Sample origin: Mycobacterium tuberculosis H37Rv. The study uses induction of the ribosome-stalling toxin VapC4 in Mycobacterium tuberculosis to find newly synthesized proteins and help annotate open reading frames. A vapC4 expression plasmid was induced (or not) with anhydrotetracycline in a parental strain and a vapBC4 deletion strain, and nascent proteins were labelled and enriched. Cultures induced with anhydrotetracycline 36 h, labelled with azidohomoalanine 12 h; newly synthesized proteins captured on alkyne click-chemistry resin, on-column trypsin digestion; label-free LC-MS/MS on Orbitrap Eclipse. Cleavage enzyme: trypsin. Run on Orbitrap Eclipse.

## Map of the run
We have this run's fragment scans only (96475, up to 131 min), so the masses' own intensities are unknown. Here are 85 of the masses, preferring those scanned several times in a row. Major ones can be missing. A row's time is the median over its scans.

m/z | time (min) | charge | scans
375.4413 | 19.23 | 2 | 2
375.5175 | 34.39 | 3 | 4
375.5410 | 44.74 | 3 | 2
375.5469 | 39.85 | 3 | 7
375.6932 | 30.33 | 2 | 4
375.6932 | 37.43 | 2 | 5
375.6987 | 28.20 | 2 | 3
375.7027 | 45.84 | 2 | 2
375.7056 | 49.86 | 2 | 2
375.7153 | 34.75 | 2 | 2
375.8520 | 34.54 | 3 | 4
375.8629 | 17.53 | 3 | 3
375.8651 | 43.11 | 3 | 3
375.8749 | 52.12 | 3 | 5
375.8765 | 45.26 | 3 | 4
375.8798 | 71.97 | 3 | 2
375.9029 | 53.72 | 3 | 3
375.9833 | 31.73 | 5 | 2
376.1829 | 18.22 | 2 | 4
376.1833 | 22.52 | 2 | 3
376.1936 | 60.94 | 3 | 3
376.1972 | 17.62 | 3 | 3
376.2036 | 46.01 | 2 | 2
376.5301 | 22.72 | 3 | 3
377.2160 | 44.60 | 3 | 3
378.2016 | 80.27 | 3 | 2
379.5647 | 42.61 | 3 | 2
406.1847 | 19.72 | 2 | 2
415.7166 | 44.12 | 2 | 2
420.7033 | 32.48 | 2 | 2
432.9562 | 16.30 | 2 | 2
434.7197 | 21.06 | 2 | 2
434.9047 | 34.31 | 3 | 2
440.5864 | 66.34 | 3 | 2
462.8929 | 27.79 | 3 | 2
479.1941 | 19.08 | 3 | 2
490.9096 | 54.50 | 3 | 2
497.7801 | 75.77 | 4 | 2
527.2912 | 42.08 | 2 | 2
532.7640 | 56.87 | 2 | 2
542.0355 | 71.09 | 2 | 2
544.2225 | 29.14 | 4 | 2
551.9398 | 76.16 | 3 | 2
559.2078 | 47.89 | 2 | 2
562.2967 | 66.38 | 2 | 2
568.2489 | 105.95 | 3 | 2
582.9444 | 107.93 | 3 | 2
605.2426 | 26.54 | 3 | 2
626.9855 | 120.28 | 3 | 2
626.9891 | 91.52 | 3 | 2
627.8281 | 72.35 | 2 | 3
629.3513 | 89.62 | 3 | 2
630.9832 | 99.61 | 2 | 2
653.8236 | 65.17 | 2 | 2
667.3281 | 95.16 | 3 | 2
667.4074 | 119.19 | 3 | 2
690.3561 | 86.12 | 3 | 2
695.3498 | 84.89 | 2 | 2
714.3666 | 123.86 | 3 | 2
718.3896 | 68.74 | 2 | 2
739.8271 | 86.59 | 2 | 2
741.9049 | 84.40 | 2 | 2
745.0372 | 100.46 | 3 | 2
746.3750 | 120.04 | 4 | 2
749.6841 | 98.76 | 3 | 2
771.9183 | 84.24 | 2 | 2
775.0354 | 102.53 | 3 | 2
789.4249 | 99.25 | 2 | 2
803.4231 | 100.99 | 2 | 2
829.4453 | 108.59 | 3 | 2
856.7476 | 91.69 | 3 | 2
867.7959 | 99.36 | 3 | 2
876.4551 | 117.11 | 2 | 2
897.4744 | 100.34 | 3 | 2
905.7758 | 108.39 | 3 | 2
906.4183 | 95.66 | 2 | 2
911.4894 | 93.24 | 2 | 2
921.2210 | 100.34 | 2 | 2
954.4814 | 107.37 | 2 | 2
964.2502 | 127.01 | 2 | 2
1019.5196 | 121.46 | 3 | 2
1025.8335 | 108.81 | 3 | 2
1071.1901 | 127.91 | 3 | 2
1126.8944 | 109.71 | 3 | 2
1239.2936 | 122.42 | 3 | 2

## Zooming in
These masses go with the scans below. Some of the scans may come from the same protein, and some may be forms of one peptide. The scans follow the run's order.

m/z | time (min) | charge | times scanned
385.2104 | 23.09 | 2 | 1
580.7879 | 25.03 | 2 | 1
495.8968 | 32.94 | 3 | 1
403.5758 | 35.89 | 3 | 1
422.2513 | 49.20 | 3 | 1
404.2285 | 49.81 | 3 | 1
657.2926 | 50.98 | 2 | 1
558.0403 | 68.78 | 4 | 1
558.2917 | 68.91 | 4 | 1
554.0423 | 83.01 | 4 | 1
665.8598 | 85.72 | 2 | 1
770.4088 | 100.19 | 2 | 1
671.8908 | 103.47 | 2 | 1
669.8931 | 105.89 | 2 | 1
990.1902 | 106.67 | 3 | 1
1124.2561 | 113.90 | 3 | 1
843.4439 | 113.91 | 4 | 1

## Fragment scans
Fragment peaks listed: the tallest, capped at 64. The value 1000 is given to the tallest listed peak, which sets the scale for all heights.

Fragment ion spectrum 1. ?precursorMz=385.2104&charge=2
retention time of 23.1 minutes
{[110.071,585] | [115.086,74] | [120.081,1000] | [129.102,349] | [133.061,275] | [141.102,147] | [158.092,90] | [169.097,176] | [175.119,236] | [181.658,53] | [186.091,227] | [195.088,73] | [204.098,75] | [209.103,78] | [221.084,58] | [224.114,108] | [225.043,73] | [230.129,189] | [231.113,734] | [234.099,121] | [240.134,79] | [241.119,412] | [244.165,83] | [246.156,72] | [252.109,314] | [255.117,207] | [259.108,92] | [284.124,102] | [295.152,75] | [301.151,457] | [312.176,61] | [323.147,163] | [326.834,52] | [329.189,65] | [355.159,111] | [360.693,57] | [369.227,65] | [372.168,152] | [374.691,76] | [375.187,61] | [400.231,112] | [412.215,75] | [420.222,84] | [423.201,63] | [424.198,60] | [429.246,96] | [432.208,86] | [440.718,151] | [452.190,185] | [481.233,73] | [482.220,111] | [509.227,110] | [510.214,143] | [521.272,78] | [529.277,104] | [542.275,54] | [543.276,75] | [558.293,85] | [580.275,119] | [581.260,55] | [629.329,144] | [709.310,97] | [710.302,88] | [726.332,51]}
Shortlist: unknown

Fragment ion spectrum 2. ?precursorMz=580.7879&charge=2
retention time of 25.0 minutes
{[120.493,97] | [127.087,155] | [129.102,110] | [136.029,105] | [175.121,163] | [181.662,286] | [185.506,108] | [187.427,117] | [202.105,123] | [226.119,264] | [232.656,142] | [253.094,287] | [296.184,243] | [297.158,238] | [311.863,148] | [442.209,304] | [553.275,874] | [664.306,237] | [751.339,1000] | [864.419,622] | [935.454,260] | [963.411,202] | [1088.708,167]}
Shortlist:
1. GPAAISSGSNSGR [high, 90%]
From: ANTAR domain-containing protein (Rv1772, O06805)
Peak identities: 751.339 [y8+], 864.419 [y9+], 226.119 [b3+], 935.454 [y10+], 297.158 [b4+], 664.306 [y7+], 175.121 [y1+], 127.087 [a2+]

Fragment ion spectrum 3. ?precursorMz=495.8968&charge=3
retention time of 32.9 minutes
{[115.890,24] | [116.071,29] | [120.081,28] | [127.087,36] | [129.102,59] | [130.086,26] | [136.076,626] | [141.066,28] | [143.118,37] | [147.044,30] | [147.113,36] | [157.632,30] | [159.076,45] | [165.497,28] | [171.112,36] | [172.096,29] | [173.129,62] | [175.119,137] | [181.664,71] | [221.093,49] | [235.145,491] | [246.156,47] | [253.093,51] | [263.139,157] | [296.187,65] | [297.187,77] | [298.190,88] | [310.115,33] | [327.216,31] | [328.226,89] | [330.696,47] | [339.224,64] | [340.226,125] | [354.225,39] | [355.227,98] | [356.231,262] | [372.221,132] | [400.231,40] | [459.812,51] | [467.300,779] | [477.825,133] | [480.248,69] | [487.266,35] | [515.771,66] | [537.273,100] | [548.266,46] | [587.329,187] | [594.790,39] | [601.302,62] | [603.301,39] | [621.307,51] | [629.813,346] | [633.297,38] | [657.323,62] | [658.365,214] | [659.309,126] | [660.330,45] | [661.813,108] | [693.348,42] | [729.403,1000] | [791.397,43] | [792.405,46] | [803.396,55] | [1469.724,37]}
Shortlist:
1. YGGNAM(+15.99)TDDTLRR [high, 90%]
From: Acetylglutamate kinase (argB, P9WQ01)
Peak identities: 136.076 [immonium Y], 629.813 [y12-CH4SO++], 175.119 [y1+], 661.813 [y12++], 601.302 [y11-CH4SO++], 221.093 [b2+], 330.696 [y5++], 633.297 [y11++]

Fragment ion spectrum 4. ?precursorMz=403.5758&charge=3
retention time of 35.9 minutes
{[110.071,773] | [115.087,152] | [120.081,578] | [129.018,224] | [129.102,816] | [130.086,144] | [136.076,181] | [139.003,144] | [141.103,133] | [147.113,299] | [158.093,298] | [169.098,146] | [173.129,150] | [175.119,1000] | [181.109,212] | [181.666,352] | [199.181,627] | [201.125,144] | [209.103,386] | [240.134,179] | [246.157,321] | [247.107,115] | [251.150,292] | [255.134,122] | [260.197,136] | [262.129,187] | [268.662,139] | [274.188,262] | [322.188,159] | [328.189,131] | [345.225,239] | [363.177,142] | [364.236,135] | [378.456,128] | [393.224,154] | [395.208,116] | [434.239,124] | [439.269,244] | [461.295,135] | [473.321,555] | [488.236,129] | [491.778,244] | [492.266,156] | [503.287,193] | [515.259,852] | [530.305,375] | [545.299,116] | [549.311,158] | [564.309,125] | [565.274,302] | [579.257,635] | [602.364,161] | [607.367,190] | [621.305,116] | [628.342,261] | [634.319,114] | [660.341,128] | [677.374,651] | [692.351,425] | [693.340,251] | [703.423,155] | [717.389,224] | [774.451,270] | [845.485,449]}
Shortlist:
1. ILHAATEGLRK [very high, 99%]
From: Cyclase (Rv0857, I6Y4Z9)
Peak identities: 129.102 [y1-H2O+], 110.071 [immonium H], 199.181 [a2+], 473.321 [y4+], 845.485 [y8+], 147.113 [y1+], 774.451 [y7+], 491.778 [y9++], 607.367 [b6+], 602.364 [y5+], 322.188 [internal-LHA], 393.224 [internal-LHAA], 130.086 [y1-NH3+], 364.236 [b3+], 328.189 [y9+++]

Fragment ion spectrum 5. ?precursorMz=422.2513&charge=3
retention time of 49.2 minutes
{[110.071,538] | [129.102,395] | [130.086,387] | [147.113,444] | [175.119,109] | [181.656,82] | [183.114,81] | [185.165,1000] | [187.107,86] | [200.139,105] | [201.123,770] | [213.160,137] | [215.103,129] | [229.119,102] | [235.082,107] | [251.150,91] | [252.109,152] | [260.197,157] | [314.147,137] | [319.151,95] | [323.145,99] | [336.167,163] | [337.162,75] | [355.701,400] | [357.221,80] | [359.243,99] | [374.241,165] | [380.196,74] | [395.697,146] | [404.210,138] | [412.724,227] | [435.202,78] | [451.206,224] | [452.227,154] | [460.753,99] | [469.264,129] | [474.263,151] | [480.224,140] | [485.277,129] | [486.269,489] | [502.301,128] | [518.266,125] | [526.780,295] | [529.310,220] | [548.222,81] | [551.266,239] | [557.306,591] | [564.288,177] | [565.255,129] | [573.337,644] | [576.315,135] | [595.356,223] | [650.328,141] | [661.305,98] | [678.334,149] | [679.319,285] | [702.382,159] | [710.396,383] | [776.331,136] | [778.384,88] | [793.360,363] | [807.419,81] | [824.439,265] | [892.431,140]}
Shortlist:
1. SRIEALPTHIK [very high, 99%]
From: Acetylglutamate kinase (argB, P9WQ01)
Peak identities: 557.306 [b5+], 110.071 [immonium H], 486.269 [b4+], 147.113 [y1+], 129.102 [y1-H2O+], 130.086 [y1-NH3+], 595.356 [y5+], 529.310 [a5+], 336.167 [internal-PTH], 260.197 [y2+], 502.301 [y9-H2O++], 357.221 [b3+]
Probably mixed in: LVDLNHAQNIK/3 at m/z 422.24, with 213.160 [b2+], 374.241 [y3+], 573.337 [y5+], 710.396 [y6+], 824.439 [y7+]

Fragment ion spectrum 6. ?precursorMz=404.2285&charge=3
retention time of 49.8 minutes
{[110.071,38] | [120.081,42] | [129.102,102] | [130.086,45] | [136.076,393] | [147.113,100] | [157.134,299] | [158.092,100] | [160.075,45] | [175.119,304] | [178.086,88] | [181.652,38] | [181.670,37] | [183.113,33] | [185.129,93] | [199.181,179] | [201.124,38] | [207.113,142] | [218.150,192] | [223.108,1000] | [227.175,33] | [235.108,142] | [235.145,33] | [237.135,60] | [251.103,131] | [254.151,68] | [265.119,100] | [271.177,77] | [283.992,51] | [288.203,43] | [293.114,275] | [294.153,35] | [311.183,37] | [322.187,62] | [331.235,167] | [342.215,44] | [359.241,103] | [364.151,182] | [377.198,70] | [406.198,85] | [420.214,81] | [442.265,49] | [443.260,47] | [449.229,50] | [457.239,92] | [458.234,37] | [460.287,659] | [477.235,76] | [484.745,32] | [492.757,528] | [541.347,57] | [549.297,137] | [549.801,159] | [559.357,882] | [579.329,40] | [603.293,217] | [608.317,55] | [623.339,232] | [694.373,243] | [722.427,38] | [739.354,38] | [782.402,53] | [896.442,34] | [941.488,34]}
Shortlist:
1. LLAGPRPEMAR [high, 90%]
From: Lipoprotein LpqB (lpqB, P9WK37)
Peak identities: 492.757 [y9++], 175.119 [y1+], 603.293 [y5+], 199.181 [a2+], 549.801 [y10++ isotope], 549.297 [y10++], 158.092 [y1-NH3+], 457.239 [y8++], 420.214 [y7-NH3++], 377.198 [y3+], 896.442 [y8-NH3+], 227.175 [b2+]
Probably mixed in: LAYEIAK/2 at m/z 404.23, with 147.113 [y1+], 185.129 [b2+], 218.150 [y2+], 331.235 [y3+], 477.235 [b4+], 623.339 [y5+], 694.373 [y6+]

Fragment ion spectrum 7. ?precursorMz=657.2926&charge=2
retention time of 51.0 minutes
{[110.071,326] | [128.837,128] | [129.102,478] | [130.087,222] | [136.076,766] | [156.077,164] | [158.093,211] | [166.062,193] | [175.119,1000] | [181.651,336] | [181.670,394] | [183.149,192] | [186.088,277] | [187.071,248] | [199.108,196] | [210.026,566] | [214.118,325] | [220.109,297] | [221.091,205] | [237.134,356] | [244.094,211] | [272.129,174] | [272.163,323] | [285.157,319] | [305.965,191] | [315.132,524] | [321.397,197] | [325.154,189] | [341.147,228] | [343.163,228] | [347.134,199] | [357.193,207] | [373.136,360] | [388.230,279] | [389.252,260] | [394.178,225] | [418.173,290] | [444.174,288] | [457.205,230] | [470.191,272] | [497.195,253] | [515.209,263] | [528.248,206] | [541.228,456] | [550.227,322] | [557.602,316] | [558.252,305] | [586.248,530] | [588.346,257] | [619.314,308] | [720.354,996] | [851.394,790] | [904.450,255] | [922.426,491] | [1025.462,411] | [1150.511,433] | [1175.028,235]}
Shortlist:
1. YGGNAMTDDTLR [very high, 99%]
From: Acetylglutamate kinase (argB, P9WQ01)
Peak identities: 175.119 [y1+], 720.354 [y6+], 851.394 [y7+], 136.076 [immonium Y], 922.426 [y8+], 1150.511 [y11+], 619.314 [y5+], 418.173 [internal-NAMT], 389.252 [y3+], 158.093 [y1-NH3+], 221.091 [b2+]

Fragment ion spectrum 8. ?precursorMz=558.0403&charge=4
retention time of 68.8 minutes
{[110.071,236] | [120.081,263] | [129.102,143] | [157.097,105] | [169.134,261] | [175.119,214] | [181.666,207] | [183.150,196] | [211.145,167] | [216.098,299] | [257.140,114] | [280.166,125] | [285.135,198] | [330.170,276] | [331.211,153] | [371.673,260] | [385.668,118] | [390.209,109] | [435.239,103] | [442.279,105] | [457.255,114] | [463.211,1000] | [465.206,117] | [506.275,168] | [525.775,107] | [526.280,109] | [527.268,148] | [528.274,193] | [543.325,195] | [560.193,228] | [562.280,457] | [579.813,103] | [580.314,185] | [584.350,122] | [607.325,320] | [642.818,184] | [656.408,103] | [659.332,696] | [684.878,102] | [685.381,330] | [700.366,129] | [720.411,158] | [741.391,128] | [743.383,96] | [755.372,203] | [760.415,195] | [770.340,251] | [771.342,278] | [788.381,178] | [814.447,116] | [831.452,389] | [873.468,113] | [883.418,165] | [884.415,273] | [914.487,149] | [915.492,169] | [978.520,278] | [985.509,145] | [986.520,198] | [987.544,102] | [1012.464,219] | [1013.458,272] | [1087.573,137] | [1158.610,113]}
Shortlist:
1. NC(+57.02)GIHPVVVHGGGPQITAM(+15.99)LR [high, 90%]
From: Acetylglutamate kinase (argB, P9WQ01)
Peak identities: 607.325 [y5+], 110.071 [immonium H], 175.119 [y1+], 755.372 [b15++], 543.325 [y5-CH4SO+], 642.818 [b13++], 506.275 [y4+], 720.411 [y6+], 985.509 [y9-NH3+], 442.279 [y4-CH4SO+], 656.408 [y6-CH4SO+], 435.239 [y3+]
Probably mixed in: FC(+57.02)DHPLLEPVGAC(+57.02)R/3 at m/z 557.60, with 463.211 [y4+], 560.193 [b4+], 562.280 [y5+], 659.332 [y6+], 883.418 [b7+], 1012.464 [b8+]

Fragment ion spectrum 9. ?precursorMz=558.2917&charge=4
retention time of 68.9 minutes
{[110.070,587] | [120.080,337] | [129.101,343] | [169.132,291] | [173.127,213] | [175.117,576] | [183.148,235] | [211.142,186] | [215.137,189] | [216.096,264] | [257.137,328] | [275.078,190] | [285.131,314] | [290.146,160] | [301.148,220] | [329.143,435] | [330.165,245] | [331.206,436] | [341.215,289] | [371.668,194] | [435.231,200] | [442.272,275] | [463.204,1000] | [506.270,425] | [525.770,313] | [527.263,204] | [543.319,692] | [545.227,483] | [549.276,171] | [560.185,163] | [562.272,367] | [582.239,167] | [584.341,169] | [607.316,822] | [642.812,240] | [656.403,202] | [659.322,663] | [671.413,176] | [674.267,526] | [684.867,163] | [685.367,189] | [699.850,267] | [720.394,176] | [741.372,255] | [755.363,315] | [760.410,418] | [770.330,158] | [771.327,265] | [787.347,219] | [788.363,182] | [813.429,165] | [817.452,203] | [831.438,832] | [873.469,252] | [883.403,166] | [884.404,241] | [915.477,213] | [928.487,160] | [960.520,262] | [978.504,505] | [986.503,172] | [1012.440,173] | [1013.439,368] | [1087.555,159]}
Shortlist:
1. NC(+57.02)GIHPVVVHGGGPQITAM(+15.99)LR as its M+1 isotope [high, 90%]
From: Acetylglutamate kinase (argB, P9WQ01)
Peak identities: 607.316 [y5+], 543.319 [y5-CH4SO+], 110.070 [immonium H], 175.117 [y1+], 506.270 [y4+], 755.363 [b15++], 442.272 [y4-CH4SO+], 642.812 [b13++], 656.403 [y6-CH4SO+], 435.231 [y3+], 275.078 [b2+], 720.394 [y6+], 582.239 [b5+], 928.487 [y8-NH3+]

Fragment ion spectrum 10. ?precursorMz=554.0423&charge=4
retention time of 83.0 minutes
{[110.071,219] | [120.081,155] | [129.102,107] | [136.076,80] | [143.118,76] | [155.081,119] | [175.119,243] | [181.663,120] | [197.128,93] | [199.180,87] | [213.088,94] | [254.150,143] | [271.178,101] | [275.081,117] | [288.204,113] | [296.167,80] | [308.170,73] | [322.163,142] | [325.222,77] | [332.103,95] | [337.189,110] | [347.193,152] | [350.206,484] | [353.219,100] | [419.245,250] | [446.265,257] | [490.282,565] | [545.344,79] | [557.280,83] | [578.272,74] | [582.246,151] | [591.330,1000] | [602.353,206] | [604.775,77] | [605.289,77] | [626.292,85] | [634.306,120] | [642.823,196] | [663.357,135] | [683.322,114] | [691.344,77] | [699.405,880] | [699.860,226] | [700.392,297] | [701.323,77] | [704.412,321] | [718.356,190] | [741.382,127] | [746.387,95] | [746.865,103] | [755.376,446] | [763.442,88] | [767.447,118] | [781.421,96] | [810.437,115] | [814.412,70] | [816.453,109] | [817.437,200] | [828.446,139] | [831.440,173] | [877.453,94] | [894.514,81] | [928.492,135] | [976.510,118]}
Relative to scan 8, this peptide measures about 15.99 Da lighter. The peaks in common include that scan's b13++, b15++ and y1+. Moved by the same mass: that scan's y3+ to 419.245, y4+ to 490.282, y5+ to 591.330, y6+ to 704.412.
Shortlist:
1. NC(+57.02)GIHPVVVHGGGPQITAMLR [very high, 99%]
From: Acetylglutamate kinase (argB, P9WQ01)
Peak identities: 591.330 [y5+], 490.282 [y4+], 755.376 [b15++], 704.412 [y6+], 419.245 [y3+], 175.119 [y1+], 110.071 [immonium H], 642.823 [b13++], 582.246 [b5+], 634.306 [b13-NH3++], 155.081 [internal-GP], 976.510 [b9+], 275.081 [b2+], 288.204 [y2+], 816.453 [y16++], 746.865 [b15-NH3++], 271.178 [y2-NH3+], 332.103 [b3+], 197.128 [internal-PV], 557.280 [b10++], 296.167 [y5++], 691.344 [b14++], 308.170 [internal-GIH]

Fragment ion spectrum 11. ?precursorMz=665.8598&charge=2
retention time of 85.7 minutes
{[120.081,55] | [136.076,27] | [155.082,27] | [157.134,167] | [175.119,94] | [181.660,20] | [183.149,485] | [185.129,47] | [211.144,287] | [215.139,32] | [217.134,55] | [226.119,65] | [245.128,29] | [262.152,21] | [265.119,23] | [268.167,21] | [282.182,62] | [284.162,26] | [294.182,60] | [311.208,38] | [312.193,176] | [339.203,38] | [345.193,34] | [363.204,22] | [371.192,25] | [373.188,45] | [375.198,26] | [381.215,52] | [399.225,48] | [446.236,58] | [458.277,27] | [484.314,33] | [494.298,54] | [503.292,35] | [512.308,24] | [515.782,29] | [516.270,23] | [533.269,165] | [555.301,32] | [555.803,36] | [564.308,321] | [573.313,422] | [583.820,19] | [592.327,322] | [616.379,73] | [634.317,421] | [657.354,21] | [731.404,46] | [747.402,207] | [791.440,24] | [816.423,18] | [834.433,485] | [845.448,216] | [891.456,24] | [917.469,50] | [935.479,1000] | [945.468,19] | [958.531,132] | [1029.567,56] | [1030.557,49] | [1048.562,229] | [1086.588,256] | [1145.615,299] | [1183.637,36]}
Shortlist:
1. FPGAINDLQLSR [very high, 99%]
From: Lipoprotein LpqB (lpqB, P9WK37)
Peak identities: 592.327 [y11++], 1086.588 [y10+], 845.448 [y7+], 958.531 [y8+], 175.119 [y1+], 616.379 [y5+], 226.119 [internal-PGA], 1029.567 [y9+], 120.081 [immonium F], 217.134 [a2+], 731.404 [y6+], 373.188 [b4+], 339.203 [internal-PGAI], 1183.637 [y11+], 503.292 [y4+], 345.193 [a4+], 245.128 [b2+], 262.152 [y2+]
Probably mixed in: ALPLTSLTSAAER/2 at m/z 665.37, with 185.129 [b2+], 282.182 [b3+], 375.198 [y3+], 446.236 [y4+], 533.269 [y5+], 634.317 [y6+], 747.402 [y7+], 834.433 [y8+], 935.479 [y9+], 1048.562 [y10+], 1145.615 [y11+]

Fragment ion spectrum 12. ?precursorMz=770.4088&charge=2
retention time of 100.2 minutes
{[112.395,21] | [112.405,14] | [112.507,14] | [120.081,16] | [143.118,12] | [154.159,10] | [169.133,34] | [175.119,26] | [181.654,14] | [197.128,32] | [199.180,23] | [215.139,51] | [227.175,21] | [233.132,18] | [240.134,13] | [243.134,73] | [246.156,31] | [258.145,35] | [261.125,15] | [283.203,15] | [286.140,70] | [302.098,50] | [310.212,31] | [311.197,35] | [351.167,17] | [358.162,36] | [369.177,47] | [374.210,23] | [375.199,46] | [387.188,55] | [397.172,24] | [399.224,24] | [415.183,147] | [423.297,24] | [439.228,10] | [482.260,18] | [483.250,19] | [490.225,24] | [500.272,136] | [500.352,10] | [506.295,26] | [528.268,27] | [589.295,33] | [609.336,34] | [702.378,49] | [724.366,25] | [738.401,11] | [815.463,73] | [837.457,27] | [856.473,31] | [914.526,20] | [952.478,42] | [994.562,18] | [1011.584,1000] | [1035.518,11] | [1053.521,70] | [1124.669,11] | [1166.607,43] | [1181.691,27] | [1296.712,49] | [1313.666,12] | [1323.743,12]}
Shortlist:
1. LLM(+15.99)LTDIDGLYTR [high, 90%]
From: Acetylglutamate kinase (argB, P9WQ01)
Peak identities: 1053.521 [y9+], 1166.607 [y10+], 952.478 [y8+], 609.336 [y5+], 310.212 [b3-CH4SO+], 837.457 [y7+], 175.119 [y1+], 724.366 [y6+], 423.297 [b4-CH4SO+], 199.180 [a2+], 374.210 [b3+], 227.175 [b2+], 1313.666 [y11+], 1035.518 [y9-H2O+], 439.228 [y3+]
Probably mixed in: IEDGIPVLLVDEAR/2 at m/z 769.93, with 243.134 [b2+], 246.156 [y2+], 358.162 [b3+], 375.199 [y3+], 415.183 [b4+], 490.225 [y4+], 528.268 [b5+], 589.295 [y5+], 702.378 [y6+], 815.463 [y7+], 914.526 [y8+], 1011.584 [y9+], 1124.669 [y10+], 1181.691 [y11+], 1296.712 [y12+]

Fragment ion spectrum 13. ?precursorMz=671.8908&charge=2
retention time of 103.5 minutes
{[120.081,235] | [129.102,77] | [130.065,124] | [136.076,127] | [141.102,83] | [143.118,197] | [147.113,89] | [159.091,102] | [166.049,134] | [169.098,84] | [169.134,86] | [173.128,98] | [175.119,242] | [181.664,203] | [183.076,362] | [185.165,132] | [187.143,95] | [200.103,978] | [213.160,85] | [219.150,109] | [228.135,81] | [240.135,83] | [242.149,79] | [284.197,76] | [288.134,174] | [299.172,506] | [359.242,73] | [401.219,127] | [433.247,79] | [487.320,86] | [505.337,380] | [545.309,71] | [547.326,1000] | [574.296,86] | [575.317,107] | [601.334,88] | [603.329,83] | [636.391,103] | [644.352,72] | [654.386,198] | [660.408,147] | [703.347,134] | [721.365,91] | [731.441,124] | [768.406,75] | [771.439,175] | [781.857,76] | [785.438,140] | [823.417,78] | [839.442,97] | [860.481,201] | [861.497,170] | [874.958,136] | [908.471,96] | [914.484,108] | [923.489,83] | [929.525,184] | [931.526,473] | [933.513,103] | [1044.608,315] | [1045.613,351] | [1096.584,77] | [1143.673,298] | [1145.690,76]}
Shortlist:
1. AQVLAEALPW(+3.99)LK [high, 85%]
2. none of these [very low, 15%]
From: Acetylglutamate kinase (argB, P9WQ01)
Peak identities: 547.326 [y4+], 200.103 [b2+], 299.172 [b3+], 931.526 [y8+], 183.076 [b2-NH3+], 1045.613 [y9+ isotope], 1044.608 [y9+], 1143.673 [y10+], 860.481 [y7+], 288.134 [internal-PW(+3.99)], 660.408 [y5+], 185.165 [internal-VL-CO], 401.219 [internal-LPW(+3.99)], 731.441 [y6+], 914.484 [y8-NH3+], 159.091 [immonium W], 147.113 [y1+], 213.160 [internal-VL], 228.135 [internal-QV], 433.247 [y3-NH3+], 129.102 [y1-H2O+], 284.197 [internal-VLA]

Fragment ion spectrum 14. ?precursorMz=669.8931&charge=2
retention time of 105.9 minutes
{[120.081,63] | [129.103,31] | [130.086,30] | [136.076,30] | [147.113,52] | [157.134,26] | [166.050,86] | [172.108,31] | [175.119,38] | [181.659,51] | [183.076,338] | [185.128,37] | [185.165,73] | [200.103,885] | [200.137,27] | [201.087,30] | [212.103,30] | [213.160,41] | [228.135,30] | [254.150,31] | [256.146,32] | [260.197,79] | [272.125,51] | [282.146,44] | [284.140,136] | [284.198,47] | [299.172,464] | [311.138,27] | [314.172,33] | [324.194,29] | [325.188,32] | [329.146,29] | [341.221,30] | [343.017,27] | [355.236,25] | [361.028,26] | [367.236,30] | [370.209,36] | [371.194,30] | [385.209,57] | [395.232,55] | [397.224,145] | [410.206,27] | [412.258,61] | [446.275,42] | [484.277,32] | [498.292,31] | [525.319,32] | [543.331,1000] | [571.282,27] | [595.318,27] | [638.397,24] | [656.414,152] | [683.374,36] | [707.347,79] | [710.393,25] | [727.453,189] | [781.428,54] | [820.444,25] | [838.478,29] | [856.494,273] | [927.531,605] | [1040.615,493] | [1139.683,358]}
Relative to scan 13, this peptide measures about 4.00 Da lighter. Recurring here: scan 13's b2+, b3+ and y1+. Moved by the same mass: scan 13's y4+ to 543.331, y5+ to 656.414, y6+ to 727.453, y7+ to 856.494, y8+ to 927.531.
Shortlist:
1. AQVLAEALPWLK [very high, 99%]
From: Acetylglutamate kinase (argB, P9WQ01)
Peak identities: 543.331 [y4+], 200.103 [b2+], 927.531 [y8+], 1040.615 [y9+], 299.172 [b3+], 1139.683 [y10+], 183.076 [b2-NH3+], 856.494 [y7+], 727.453 [y6+], 656.414 [y5+], 397.224 [internal-LPW], 284.140 [internal-PW], 260.197 [y2+], 185.165 [internal-VL-CO], 412.258 [b4+], 385.209 [internal-LAEA], 395.232 [b4-NH3+], 147.113 [y1+], 272.125 [internal-AEA], 284.198 [internal-VLA], 282.146 [b3-NH3+], 446.275 [y3+], 213.160 [internal-VL], 185.128 [internal-LA], 683.374 [b7+], 314.172 [internal-LAE], 256.146 [internal-PW-CO], 525.319 [y4-H2O+], 129.103 [y1-H2O+], 172.108 [a2+], 130.086 [y1-NH3+], 201.087 [internal-AE], 341.221 [internal-QVL], 228.135 [internal-QV], 838.478 [y7-H2O+], 157.134 [internal-LA-CO]

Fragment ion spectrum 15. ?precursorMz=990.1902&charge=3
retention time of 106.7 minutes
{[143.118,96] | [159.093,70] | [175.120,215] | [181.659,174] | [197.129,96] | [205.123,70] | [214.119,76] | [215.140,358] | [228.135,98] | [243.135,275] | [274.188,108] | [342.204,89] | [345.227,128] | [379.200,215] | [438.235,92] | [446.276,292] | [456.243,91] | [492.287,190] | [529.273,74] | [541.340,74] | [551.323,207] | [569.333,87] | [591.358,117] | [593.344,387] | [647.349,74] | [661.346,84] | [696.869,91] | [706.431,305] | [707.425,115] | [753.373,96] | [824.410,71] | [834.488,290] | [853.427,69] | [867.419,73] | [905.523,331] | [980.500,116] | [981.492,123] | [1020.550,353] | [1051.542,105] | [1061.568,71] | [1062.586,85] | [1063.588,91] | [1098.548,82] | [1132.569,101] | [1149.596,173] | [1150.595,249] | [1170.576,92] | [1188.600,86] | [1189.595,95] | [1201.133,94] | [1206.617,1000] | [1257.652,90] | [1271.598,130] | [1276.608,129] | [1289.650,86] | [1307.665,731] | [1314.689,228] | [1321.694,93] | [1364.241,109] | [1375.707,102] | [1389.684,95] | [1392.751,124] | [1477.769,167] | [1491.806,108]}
Shortlist:
1. ELVNLINAHGPYAVGITGEDAQLFTAVR [very high, 99%]
From: Acetylglutamate kinase (argB, P9WQ01)
Peak identities: 1206.617 [y11+], 1307.665 [y12+], 593.344 [y5+], 215.140 [a2+], 1020.550 [y9+], 905.523 [y8+], 706.431 [y6+], 446.276 [y4+], 834.488 [y7+], 243.135 [b2+], 175.120 [y1+], 551.323 [b5-H2O+], 1149.596 [y10+], 1477.769 [y14+], 345.227 [y3+], 274.188 [y2+], 1491.806 [b14+], 1051.542 [y20++], 1375.707 [b13-NH3+], 1132.569 [y10-NH3+], 228.135 [internal-NL], 1189.595 [y11-NH3+], 1321.694 [b12+], 438.235 [b4-H2O+], 696.869 [b13++], 456.243 [b4+], 342.204 [b3+], 569.333 [b5+], 1289.650 [y12-H2O+], 661.346 [b12++], 214.119 [internal-VN], 541.340 [a5+], 1061.568 [b10+]

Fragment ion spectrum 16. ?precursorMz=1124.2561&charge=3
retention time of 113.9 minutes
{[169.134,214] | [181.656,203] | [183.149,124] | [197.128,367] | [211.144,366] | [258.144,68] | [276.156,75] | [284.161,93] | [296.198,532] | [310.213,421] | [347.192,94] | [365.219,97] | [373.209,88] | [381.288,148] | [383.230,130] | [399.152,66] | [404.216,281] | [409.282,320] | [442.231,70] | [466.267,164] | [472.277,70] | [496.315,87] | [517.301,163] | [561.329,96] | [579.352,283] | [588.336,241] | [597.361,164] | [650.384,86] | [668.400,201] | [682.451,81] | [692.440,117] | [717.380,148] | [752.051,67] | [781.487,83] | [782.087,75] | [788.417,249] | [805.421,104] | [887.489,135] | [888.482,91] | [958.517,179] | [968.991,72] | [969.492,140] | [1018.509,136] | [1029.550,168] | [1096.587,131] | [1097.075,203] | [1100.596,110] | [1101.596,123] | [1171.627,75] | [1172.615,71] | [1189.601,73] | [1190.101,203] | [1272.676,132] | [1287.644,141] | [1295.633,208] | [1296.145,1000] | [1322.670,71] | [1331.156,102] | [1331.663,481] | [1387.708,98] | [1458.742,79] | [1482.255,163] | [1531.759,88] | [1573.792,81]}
Shortlist:
1. IPVVSTLAPDADGVVHNINADTAAAAVAEALGAEK [very high, 99%]
From: Acetylglutamate kinase (argB, P9WQ01)
Peak identities: 296.198 [internal-PVV], 310.213 [b3+], 197.128 [internal-PV], 211.144 [b2+], 409.282 [b4+], 579.352 [b6-H2O+], 404.216 [y4+], 788.417 [y8+], 588.336 [y6+], 169.134 [internal-PV-CO], 1295.633 [y27++], 1190.101 [y25++ isotope], 958.517 [y10+], 1029.550 [y11+], 597.361 [b6+], 517.301 [y5+], 717.380 [y7+], 381.288 [a4+], 969.492 [y20++ isotope], 887.489 [y9+], 1272.676 [y14+], 1096.587 [y23++], 383.230 [internal-PVVS], 183.149 [a2+], 1101.596 [y12+ isotope], 692.440 [b7-H2O+], 1100.596 [y12+], 1331.156 [y28++], 1387.708 [y15+], 347.192 [y3+], 373.209 [internal-STLA], 496.315 [b5+], 781.487 [b8+], 1458.742 [y16+], 1171.627 [y13+], 276.156 [y2+], 1189.601 [y25++], 968.991 [y20++], 258.144 [y2-H2O+], 399.152 [internal-PDAD]

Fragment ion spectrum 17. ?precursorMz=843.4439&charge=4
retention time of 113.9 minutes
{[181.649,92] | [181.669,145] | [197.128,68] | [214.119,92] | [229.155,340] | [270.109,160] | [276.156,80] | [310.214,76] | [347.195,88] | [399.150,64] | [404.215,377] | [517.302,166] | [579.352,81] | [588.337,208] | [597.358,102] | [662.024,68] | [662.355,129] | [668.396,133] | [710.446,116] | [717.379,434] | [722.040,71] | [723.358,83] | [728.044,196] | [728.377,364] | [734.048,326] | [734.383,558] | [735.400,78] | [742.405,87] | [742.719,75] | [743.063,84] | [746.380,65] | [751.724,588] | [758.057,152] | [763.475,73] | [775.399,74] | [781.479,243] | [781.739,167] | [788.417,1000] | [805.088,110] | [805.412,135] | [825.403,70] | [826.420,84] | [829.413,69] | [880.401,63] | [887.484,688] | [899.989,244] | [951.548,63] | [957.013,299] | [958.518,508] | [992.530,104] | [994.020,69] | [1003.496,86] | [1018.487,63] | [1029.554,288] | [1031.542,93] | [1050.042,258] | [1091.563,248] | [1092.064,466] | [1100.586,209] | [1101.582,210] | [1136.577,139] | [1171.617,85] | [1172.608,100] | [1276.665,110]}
Same neutral mass as scan 16, at another charge and at about the same time. The peaks in common include that scan's y5+, y6+, y7+, y8+, y9+, y10+, y11+ and y12+.
Shortlist:
1. IPVVSTLAPDADGVVHNINADTAAAAVAEALGAEK [very high, 99%]
From: Acetylglutamate kinase (argB, P9WQ01)
Peak identities: 788.417 [y8+], 887.484 [y9+], 958.518 [y10+], 1092.064 [b22-NH3++], 717.379 [y7+], 404.215 [y4+], 957.013 [b19++], 1029.554 [y11+], 1050.042 [b21++], 1091.563 [b22-H2O++], 899.989 [b18++], 781.479 [b8+], 1101.582 [y12+ isotope], 1100.586 [y12+], 588.337 [y6+], 517.302 [y5+], 710.446 [b7+], 992.530 [b20++], 597.358 [b6+], 214.119 [internal-AAA], 347.195 [y3+], 579.352 [b6-H2O+], 276.156 [y2+], 310.214 [b3+], 763.475 [b8-H2O+], 197.128 [internal-PV], 399.150 [internal-PDAD]

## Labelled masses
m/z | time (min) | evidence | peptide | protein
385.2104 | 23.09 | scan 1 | unknown | -
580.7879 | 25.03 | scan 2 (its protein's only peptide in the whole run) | GPAAISSGSNSGR | ANTAR domain-containing protein (O06805) (rests on one peptide)
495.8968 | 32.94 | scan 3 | YGGNAM(+15.99)TDDTLRR | argB
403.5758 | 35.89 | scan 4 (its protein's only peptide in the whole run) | ILHAATEGLRK | Cyclase (I6Y4Z9) (rests on one peptide)
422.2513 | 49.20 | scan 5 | SRIEALPTHIK | argB
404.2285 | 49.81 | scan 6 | LLAGPRPEMAR | lpqB
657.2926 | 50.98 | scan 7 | YGGNAMTDDTLR | argB
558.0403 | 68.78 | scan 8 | NC(+57.02)GIHPVVVHGGGPQITAM(+15.99)LR | argB
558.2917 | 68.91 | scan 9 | NC(+57.02)GIHPVVVHGGGPQITAM(+15.99)LR as its M+1 isotope | argB
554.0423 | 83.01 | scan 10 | NC(+57.02)GIHPVVVHGGGPQITAMLR | argB
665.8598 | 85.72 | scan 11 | FPGAINDLQLSR | lpqB
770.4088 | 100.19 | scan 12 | LLM(+15.99)LTDIDGLYTR | argB
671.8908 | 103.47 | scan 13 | AQVLAEALPW(+3.99)LK | argB
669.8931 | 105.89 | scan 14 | AQVLAEALPWLK | argB
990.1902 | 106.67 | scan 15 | ELVNLINAHGPYAVGITGEDAQLFTAVR | argB
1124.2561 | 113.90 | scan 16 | IPVVSTLAPDADGVVHNINADTAAAAVAEALGAEK | argB
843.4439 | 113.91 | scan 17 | IPVVSTLAPDADGVVHNINADTAAAAVAEALGAEK | argB

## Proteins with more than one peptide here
- Scans 3, 5, 7, 8, 9, 10, 12, 13, 14, 15, 16 and 17: 8 peptides of Acetylglutamate kinase (argB, P9WQ01). These scans cover residues 2-24, 35-47, 58-78, 112-139 and 174-221 of its 294 residues.
- Scans 6 and 11: 2 peptides of Lipoprotein LpqB (lpqB, P9WK37). These scans cover residues 206-216 and 443-454 of its 587 residues.